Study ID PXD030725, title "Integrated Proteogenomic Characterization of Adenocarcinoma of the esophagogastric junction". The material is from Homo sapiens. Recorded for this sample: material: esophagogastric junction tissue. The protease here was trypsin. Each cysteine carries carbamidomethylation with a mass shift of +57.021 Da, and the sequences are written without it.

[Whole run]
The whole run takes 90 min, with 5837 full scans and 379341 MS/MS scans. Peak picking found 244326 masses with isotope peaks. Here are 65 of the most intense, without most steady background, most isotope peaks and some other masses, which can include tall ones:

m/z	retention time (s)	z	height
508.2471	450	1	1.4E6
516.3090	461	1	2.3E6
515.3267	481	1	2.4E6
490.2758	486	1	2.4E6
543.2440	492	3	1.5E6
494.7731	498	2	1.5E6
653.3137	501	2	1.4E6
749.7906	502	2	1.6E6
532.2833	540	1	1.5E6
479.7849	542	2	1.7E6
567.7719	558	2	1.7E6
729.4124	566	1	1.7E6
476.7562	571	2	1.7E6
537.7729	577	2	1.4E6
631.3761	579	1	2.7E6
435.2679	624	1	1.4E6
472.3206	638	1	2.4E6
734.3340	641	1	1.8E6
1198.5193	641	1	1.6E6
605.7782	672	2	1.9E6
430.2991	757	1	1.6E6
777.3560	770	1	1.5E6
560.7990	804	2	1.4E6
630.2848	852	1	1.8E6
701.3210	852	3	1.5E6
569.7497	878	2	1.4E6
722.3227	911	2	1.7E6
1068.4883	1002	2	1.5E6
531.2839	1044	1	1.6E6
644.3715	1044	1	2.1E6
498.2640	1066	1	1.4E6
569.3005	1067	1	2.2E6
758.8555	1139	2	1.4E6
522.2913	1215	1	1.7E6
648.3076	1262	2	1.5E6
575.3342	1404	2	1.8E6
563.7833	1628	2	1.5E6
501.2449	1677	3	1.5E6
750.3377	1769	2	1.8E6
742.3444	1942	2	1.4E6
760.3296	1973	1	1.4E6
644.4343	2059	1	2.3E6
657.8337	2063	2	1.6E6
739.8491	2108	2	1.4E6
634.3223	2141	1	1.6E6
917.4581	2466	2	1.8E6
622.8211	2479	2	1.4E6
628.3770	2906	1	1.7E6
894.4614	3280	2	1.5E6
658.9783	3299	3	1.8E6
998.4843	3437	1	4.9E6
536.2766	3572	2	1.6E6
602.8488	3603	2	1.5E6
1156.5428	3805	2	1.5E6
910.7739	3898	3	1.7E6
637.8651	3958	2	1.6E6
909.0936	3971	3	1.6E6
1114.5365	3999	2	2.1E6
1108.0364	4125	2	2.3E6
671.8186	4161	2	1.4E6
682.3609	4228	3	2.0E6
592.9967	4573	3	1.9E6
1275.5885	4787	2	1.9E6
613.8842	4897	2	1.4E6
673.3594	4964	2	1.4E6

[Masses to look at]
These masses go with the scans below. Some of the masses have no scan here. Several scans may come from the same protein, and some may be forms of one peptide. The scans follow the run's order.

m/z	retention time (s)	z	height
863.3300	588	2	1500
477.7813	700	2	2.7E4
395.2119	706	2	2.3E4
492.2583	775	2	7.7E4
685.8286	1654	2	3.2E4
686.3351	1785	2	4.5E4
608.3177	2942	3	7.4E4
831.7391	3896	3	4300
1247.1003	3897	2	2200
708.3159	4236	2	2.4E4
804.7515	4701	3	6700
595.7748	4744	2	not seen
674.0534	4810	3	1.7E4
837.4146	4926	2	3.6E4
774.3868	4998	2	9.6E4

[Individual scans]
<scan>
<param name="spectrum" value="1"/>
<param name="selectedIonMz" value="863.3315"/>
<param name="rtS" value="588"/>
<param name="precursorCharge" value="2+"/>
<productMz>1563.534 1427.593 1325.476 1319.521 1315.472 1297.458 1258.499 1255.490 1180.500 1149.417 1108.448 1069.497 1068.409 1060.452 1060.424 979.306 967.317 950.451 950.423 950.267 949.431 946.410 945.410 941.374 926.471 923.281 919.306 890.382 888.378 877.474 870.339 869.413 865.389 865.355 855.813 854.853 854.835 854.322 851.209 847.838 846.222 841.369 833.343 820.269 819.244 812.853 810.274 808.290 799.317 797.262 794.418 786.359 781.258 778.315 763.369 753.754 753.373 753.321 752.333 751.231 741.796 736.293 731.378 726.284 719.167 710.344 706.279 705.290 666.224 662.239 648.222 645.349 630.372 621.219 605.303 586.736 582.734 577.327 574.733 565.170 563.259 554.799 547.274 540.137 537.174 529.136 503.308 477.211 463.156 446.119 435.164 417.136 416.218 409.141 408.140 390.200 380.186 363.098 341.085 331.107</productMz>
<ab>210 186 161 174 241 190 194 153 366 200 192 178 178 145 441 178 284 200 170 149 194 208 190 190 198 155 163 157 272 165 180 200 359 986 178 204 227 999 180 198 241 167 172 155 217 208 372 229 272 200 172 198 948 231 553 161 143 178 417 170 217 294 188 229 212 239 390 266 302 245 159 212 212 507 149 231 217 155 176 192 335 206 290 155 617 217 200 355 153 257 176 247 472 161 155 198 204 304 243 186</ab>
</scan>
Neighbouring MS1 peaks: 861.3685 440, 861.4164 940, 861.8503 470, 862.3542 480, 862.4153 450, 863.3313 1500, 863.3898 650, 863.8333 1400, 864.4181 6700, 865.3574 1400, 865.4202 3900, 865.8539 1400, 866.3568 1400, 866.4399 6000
Putative peptide: unassigned

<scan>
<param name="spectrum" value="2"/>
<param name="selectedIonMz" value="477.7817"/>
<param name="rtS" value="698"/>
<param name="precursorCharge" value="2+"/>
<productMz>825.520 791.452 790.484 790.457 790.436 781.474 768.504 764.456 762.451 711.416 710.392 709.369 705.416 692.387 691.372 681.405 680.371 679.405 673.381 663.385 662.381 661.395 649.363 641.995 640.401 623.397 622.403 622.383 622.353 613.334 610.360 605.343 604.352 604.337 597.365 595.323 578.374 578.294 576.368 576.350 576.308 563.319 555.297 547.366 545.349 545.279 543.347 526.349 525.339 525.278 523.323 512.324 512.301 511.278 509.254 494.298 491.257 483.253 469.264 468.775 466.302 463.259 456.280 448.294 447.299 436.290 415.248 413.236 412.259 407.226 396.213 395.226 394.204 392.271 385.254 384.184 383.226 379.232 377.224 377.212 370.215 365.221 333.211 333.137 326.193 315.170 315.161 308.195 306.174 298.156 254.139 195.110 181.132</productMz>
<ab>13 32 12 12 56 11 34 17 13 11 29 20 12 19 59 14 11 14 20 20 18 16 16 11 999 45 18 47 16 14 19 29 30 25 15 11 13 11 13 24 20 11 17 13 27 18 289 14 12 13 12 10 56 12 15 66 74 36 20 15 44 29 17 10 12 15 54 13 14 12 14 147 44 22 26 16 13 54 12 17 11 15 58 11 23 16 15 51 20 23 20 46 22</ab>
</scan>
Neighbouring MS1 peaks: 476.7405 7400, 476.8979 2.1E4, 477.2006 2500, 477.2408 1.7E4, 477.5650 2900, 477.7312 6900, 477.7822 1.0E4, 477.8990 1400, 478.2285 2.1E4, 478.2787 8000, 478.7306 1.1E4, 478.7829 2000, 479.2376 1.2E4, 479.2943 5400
Putative peptide: EGKPPISVK (99%)
Fragment ions:
333.211	y3
543.347	y5
640.401	y6
768.504	y7
825.520	y8
315.170	b3
622.353	b6
525.339	y5-18
622.383	y6-18
394.204	b4-18
491.257	b5-18
604.352	b6-18
691.372	b7-18
790.436	b8-18
396.213	b8-17^2+
468.775	precursor-18^2+
469.264	precursor-17^2+
195.110	internal-PP
308.195	internal-PPI
395.226	internal-PPIS
436.290	internal-KPPI
494.298	internal-PPISV

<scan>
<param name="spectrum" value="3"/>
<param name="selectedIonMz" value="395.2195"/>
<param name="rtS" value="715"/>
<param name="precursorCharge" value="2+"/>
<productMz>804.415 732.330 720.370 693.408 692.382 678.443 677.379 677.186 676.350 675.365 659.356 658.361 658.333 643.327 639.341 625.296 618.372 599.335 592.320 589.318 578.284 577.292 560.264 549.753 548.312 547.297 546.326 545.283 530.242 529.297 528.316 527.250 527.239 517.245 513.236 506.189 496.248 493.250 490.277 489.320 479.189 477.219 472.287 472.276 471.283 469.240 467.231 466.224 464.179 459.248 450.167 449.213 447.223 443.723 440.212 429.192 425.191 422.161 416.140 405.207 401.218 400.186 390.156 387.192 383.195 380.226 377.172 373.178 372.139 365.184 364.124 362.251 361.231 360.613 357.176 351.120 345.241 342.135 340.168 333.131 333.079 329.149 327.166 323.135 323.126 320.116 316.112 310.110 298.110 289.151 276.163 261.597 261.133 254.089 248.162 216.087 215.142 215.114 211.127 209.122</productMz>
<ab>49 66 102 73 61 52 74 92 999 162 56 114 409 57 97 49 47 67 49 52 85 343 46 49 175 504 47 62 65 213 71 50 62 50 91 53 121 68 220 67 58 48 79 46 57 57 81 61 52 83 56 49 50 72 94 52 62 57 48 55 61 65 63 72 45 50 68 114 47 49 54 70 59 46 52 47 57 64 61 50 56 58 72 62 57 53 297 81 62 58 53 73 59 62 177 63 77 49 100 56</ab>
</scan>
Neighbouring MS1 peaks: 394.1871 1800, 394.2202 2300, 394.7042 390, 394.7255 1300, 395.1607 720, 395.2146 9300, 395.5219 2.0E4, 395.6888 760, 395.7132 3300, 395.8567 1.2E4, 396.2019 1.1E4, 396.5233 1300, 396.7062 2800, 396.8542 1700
Putative peptide: LEGELTK (55%)
Fragment ions:
248.162	y2
490.277	y4
676.350	y6
429.192	b4
643.327	b6
472.276	y4-18
529.297	y5-18
658.333	y6-18
215.142	a2
316.112	internal-EGE

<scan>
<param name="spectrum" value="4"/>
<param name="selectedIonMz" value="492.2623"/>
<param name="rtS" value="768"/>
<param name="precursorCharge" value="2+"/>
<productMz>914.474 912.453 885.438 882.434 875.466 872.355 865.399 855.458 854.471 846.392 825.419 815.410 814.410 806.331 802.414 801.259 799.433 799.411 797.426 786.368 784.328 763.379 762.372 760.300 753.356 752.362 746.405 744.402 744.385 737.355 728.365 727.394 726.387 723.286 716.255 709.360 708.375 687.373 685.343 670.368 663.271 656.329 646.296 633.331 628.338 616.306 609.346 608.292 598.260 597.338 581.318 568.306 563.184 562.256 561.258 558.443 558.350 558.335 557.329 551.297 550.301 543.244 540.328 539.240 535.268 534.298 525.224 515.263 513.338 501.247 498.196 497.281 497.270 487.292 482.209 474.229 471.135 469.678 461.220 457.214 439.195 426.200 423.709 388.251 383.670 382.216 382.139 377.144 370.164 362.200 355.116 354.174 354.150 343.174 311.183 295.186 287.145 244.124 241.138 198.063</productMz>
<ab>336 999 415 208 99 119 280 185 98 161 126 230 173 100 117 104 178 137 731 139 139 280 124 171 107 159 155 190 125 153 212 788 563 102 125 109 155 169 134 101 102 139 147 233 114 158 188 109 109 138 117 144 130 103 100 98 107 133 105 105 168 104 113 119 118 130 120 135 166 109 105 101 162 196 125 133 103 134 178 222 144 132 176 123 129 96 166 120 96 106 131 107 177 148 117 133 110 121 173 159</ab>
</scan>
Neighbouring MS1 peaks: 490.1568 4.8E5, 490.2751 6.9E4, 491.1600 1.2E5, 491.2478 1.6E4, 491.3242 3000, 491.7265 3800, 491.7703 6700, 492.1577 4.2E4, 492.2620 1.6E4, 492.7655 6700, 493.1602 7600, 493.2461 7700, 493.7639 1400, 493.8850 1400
Putative peptide: no confident match

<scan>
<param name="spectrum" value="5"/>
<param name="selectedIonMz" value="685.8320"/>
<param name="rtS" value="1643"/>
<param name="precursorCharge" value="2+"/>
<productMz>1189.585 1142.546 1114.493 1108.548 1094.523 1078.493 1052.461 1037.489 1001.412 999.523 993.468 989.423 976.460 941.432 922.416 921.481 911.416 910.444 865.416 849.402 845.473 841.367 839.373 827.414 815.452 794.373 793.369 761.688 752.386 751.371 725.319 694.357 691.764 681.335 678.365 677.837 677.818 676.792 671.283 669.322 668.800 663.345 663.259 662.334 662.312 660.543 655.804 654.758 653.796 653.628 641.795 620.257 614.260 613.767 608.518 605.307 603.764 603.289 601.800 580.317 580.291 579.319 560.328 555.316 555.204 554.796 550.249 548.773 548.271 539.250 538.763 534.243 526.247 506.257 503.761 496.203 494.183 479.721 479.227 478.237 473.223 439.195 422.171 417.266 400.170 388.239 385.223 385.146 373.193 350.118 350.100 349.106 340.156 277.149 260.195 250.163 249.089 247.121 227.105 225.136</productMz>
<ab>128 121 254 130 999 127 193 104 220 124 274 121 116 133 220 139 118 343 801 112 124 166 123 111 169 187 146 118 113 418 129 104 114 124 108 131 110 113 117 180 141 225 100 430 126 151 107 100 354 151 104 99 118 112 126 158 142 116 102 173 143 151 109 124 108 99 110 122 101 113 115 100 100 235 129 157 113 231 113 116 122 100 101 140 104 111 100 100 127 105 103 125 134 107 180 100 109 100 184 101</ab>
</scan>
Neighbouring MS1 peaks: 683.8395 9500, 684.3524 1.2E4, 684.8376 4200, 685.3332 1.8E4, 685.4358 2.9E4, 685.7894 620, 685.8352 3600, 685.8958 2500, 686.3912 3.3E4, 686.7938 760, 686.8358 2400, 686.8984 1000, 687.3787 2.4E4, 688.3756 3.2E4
Putative peptide: YITQNGDYQLR (99%)
Fragment ions:
579.319	y4
694.357	y5
751.371	y6
865.416	y7
993.468	y8
1094.523	y9
277.149	b2
506.257	b4
976.460	y8-17
538.763	y9-18^2+
539.250	y9-17^2+
1189.585	y10-18
603.289	b5-17

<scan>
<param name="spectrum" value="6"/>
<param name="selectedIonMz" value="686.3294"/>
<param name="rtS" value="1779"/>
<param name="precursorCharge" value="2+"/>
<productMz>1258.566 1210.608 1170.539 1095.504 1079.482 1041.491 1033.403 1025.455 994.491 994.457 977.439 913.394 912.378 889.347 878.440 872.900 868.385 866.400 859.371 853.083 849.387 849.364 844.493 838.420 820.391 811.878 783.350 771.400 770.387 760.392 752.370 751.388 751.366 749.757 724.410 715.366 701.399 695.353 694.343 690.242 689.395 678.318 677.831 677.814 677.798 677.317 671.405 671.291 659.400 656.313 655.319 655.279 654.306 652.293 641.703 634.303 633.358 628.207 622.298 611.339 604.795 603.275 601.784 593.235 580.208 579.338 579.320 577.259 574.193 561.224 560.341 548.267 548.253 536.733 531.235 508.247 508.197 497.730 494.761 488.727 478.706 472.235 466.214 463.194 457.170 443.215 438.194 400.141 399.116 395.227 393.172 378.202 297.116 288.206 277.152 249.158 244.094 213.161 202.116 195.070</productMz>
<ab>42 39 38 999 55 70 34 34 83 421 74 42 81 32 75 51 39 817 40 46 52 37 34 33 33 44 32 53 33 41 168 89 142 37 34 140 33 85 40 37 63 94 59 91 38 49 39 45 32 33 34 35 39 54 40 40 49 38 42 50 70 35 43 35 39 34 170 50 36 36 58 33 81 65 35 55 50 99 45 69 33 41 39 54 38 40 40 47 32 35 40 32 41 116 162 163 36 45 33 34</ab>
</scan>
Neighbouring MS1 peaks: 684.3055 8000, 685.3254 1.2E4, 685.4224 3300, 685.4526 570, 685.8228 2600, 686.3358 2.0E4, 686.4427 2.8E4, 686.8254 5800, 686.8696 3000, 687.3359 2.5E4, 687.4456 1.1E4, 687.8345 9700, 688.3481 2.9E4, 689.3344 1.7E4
Compared with scan 5, this peptide measures about 0.99 Da heavier. Shared peaks include scan 5's b2, y4, y5 and y6. Moved by the same mass: scan 5's y7 to 866.400, y8 to 994.457, y9 to 1095.504.
Putative peptide: YITQN[+0.9840]GDYQLR (99%)
Fragment ions:
288.206	y2
579.320	y4
694.343	y5
751.366	y6
866.400	y7
994.457	y8
497.730	y8^2+
1095.504	y9
548.253	y9^2+
604.795	y10^2+
277.152	b2
378.202	b3
678.318	b6
849.364	y7-17
977.439	y8-17
488.727	y8-18^2+
603.275	b5-18
249.158	a2
677.317	precursor-18^2+
677.814	precursor-17^2+

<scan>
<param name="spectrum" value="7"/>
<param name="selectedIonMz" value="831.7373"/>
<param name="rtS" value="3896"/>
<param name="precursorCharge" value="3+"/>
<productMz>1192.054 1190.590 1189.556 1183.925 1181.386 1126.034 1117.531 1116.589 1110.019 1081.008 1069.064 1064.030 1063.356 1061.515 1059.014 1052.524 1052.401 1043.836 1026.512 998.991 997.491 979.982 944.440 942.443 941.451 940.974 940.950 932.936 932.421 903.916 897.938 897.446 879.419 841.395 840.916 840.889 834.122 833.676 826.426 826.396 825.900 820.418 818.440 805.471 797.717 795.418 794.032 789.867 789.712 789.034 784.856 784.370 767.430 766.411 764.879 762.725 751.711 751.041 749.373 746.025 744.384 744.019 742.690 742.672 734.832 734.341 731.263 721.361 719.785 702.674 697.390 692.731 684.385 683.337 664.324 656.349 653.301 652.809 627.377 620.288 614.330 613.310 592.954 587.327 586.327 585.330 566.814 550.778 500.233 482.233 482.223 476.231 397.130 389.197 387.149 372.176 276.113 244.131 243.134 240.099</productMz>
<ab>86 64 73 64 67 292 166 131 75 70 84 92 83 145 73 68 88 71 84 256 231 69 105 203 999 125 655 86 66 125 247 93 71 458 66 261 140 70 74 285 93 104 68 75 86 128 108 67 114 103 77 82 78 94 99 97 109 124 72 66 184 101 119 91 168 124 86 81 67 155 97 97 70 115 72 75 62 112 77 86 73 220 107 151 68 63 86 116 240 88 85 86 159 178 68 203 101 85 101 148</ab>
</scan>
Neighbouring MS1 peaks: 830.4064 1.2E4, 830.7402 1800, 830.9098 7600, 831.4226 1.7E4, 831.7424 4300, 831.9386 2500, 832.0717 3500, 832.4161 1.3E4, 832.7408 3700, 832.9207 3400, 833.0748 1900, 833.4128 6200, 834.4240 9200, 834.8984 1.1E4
Putative peptide: LEEQLSINVYDYNCHVDLIR (99%)
Fragment ions:
1026.512	y8
1189.556	y9
652.809	y10^2+
734.341	y11^2+
840.889	y13^2+
897.446	y14^2+
940.950	y15^2+
997.491	y16^2+
1061.515	y17^2+
1126.034	y18^2+
243.134	b2
372.176	b3
500.233	b4
613.310	b5
932.421	y15-17^2+
1052.524	y17-18^2+
1117.531	y18-17^2+
482.223	b4-18
683.337	b6-17
795.418	b7-18
387.149	internal-EEQ
841.395	y13^2+ iso1
941.451	y15^2+ iso1

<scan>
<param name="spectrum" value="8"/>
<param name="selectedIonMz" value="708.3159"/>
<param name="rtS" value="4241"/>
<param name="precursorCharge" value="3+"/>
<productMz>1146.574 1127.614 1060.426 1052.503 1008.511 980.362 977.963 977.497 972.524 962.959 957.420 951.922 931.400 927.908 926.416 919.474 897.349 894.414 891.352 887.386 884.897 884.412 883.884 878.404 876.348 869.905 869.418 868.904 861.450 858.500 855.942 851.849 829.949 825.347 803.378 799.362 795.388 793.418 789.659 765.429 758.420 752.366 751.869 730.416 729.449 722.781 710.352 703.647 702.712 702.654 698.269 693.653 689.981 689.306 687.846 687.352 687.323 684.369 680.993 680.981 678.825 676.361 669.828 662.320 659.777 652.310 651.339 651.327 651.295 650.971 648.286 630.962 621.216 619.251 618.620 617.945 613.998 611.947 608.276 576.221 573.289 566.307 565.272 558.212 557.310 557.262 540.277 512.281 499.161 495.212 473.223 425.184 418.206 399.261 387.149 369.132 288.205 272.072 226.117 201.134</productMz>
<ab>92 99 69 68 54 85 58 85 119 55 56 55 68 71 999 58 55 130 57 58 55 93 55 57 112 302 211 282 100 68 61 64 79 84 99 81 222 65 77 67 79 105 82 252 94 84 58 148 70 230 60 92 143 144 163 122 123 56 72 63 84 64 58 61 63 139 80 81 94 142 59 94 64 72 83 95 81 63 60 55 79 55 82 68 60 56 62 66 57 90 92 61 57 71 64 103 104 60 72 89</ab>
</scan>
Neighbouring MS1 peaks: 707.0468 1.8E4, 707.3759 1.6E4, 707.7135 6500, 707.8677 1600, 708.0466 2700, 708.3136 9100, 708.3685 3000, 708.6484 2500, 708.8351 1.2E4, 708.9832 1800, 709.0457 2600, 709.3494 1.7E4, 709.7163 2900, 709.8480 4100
Putative peptide: GDVDM[+15.9949]SEVEHFMPILMEK (99%)
Fragment ions:
730.416	y6
861.450	y7
1008.511	y8
573.289	y9^2+
687.352	y11^2+
751.869	y12^2+
795.388	y13^2+
868.904	y14^2+
926.416	y15^2+
617.945	y15^3+
650.971	y16^3+
387.149	b4
621.216	b6
558.212	b10^2+
678.825	y11-17^2+
894.414	y15-64^2+
702.654	precursor-17^3+
752.366	y12^2+ iso1

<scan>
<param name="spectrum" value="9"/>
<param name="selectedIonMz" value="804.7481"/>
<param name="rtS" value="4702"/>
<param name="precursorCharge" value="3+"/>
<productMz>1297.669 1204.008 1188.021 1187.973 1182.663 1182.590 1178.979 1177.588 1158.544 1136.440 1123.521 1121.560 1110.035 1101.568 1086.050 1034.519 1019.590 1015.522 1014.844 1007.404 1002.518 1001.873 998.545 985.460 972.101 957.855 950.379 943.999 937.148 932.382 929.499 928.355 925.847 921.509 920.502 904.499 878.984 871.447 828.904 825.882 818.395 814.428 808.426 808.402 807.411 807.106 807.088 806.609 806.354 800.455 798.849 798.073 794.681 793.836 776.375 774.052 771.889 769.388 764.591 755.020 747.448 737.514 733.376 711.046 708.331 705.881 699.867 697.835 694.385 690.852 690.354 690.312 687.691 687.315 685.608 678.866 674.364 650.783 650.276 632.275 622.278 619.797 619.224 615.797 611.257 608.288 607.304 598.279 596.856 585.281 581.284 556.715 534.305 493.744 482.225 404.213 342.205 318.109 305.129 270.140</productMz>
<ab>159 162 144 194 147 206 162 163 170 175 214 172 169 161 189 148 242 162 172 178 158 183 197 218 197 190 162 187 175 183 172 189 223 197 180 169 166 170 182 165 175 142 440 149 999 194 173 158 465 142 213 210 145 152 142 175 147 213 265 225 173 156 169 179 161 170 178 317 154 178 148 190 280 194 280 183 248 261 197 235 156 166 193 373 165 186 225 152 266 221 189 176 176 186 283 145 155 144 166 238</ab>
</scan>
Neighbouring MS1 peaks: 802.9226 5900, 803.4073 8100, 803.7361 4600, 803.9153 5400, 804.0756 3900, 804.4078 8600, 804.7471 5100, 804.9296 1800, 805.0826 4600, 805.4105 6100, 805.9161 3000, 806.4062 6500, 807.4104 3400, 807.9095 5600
Putative peptide: LKGEENTVMIDYVLPDFSTIK (90%)
Fragment ions:
807.411	y7
404.213	y7^2+
920.502	y8
1019.590	y9
1182.663	y10
1297.669	y11
705.881	y12^2+
1086.050	y19^2+
871.447	b8
615.797	b11^2+
270.140	b5-18^2+
985.460	b9-17
607.304	b11-17^2+
921.509	y8 iso1

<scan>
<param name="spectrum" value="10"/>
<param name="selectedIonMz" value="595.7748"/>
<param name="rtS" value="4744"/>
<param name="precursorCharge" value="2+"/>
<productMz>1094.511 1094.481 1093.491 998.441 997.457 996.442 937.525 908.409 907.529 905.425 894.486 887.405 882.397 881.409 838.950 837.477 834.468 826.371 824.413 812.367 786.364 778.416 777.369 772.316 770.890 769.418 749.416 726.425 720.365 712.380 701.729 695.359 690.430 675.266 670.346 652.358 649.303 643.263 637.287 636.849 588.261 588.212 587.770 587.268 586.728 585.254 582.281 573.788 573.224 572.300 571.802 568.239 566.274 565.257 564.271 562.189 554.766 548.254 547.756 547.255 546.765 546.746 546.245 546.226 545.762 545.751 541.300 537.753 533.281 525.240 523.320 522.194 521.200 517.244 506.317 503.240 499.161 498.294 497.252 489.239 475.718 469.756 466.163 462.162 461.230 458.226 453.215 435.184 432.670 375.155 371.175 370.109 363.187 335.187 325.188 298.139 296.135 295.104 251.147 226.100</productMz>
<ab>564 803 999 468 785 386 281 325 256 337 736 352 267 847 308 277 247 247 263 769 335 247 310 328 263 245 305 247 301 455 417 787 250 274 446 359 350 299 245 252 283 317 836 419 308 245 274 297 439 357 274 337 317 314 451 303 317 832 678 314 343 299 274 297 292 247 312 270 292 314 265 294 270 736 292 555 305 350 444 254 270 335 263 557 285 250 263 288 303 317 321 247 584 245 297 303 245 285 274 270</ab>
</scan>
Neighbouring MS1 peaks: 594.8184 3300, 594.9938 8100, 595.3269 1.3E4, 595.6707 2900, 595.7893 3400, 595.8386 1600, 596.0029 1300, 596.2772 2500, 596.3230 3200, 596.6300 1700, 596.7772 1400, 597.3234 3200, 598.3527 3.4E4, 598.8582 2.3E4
Putative peptide: PPDGEFELMR (90%)
Fragment ions:
695.359	y5
824.413	y6
881.409	y7
996.442	y8
1093.491	y9
547.255	y9^2+
643.263	b6
772.316	b7
998.441	b9-18
587.268	precursor-17^2+

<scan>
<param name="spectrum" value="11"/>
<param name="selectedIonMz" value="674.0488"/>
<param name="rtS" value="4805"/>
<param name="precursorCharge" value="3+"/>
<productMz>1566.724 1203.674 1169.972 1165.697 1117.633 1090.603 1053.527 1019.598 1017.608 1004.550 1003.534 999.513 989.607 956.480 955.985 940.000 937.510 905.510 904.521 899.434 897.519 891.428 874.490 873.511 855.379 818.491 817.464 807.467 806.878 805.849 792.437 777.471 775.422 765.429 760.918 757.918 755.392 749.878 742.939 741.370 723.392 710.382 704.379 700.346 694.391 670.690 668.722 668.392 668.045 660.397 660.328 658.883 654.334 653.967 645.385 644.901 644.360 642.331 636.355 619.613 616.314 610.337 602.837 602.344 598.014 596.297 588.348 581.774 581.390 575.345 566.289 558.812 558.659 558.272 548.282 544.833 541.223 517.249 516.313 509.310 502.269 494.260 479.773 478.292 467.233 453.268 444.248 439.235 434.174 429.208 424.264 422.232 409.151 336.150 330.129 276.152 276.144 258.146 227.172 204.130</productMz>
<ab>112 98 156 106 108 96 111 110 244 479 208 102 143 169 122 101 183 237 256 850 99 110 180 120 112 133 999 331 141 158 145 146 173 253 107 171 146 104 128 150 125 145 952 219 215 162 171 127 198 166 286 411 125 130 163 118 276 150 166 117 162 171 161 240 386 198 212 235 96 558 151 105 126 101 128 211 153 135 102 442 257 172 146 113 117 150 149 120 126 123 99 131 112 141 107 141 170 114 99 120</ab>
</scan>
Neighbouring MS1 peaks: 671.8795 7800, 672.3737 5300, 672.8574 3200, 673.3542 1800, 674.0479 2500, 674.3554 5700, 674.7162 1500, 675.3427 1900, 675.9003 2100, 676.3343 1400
Putative peptide: LN[+0.9840]THVKPLIWIESVIEK (95%)
Fragment ions:
276.152	y2
575.345	y5
704.379	y6
817.464	y7
1003.534	y8
502.269	y8^2+
558.812	y9^2+
777.471	y13^2+
598.014	y15^3+
636.355	y16^3+
467.233	b4
566.289	b5
694.391	b6
904.521	b8
1017.608	b9
509.310	b9^2+
1203.674	b10
602.344	b10^2+
658.883	b11^2+
937.510	b16^2+
258.146	y2-18
548.282	b5-18
444.248	b8-17^2+
757.918	b13-18^2+
807.467	b14-18^2+
989.607	a9
668.045	precursor-18^3+
429.208	internal-WIE

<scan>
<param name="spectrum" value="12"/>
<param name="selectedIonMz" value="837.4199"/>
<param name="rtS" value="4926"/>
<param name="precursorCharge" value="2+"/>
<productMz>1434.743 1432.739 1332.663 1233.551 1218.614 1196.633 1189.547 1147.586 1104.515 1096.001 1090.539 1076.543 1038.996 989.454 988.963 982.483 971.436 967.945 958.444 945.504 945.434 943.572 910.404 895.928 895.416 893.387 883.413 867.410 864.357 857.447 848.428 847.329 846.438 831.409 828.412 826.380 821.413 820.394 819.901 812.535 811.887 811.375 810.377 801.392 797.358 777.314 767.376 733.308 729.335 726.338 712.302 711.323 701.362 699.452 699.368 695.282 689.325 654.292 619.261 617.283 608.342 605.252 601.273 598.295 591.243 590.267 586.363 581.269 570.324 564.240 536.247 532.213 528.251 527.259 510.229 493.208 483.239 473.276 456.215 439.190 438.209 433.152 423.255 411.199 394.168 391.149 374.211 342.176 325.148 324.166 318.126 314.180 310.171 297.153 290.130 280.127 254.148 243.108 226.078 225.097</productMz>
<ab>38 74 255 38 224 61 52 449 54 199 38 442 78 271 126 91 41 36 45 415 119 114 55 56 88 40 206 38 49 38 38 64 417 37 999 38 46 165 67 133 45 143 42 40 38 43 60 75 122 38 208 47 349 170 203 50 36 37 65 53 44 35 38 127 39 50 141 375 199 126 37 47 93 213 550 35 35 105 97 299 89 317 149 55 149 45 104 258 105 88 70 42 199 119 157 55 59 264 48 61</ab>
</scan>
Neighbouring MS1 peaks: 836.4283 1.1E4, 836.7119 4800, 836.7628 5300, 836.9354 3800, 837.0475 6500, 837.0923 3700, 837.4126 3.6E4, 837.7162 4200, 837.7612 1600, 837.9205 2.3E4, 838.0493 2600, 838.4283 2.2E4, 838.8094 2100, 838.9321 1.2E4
Putative peptide: QNVNAAMVFEFLYK (99%)
Fragment ions:
310.171	y2
423.255	y3
570.324	y4
699.368	y5
846.438	y6
945.504	y7
1076.543	y8
1147.586	y9
1218.614	y10
1332.663	y11
243.108	b2
342.176	b3
456.215	b4
527.259	b5
598.295	b6
729.335	b7
828.412	b8
1104.515	b10
225.097	b2-18
226.078	b2-17
324.166	b3-18
325.148	b3-17
438.209	b4-18
439.190	b4-17
510.229	b5-17
581.269	b6-17
711.323	b7-18
712.302	b7-17
810.377	b8-18
811.375	b8-17
958.444	b9-17
1233.551	b11-18
314.180	a3

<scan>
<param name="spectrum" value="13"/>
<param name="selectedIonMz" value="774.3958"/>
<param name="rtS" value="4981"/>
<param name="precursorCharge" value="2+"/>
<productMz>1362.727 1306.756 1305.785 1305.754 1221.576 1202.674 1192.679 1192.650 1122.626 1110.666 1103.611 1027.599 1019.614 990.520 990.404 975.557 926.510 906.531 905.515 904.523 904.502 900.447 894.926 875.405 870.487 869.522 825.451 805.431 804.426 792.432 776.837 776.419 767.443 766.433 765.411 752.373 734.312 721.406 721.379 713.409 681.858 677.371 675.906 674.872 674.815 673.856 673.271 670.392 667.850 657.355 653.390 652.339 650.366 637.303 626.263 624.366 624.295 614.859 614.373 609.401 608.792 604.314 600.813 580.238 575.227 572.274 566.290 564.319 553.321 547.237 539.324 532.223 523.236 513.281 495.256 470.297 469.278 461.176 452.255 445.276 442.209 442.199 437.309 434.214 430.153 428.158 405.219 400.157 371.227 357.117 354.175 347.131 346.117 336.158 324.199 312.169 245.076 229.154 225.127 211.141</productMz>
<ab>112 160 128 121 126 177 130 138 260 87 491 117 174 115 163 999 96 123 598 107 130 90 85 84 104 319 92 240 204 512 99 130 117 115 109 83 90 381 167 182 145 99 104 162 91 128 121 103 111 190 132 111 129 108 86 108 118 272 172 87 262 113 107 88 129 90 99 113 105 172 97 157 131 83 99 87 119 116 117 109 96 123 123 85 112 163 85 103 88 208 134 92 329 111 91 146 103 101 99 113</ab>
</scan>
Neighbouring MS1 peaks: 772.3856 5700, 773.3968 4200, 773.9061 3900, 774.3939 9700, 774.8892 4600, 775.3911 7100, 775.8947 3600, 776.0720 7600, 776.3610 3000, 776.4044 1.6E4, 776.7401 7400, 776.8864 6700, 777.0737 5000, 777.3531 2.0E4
Putative peptide: NACVSLVFSFLYK (90%)
Fragment ions:
657.355	y5
804.426	y6
452.255	y7^2+
1103.611	y9
1202.674	y10
1362.727	y11
681.858	y11^2+
346.117	b3
532.223	b5
428.158	b4-17
1221.576	b11-17

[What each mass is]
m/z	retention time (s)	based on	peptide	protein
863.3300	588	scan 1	not assigned	-
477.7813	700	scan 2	EGKPPISVK	AP1M1
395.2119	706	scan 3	LEGELTK (uncertain)	SART3, if the peptide is right
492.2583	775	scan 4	not assigned	-
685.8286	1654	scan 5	YITQNGDYQLR	AP1M1
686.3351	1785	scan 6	YITQN[+0.9840]GDYQLR	AP1M1
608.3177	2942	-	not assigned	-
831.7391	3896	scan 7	LEEQLSINVYDYNCHVDLIR	SART3
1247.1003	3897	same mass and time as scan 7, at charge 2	LEEQLSINVYDYNCHVDLIR	SART3
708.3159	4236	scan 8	GDVDM[+15.9949]SEVEHFMPILMEK	AP1M1
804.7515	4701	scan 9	LKGEENTVMIDYVLPDFSTIK	ACTR6
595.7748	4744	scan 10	PPDGEFELMR	AP2M1
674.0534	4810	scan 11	LN[+0.9840]THVKPLIWIESVIEK	AP1M1
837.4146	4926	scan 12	QNVNAAMVFEFLYK	AP2M1
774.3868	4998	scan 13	NACVSLVFSFLYK	AP1M1

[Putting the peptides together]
- Scans 2, 5, 6, 8, 11 and 13: 5 peptides of AP-1 complex subunit mu-1 (AP1M1, Q9BXS5). These scans cover residues 23-40, 74-86, 269-285, 371-379 and 411-421 of its 423 residues.
- Scans 10 and 12: 2 peptides of AP-2 complex subunit mu (AP2M1, Q96CW1). These scans cover residues 71-84 and 267-276 of its 435 residues.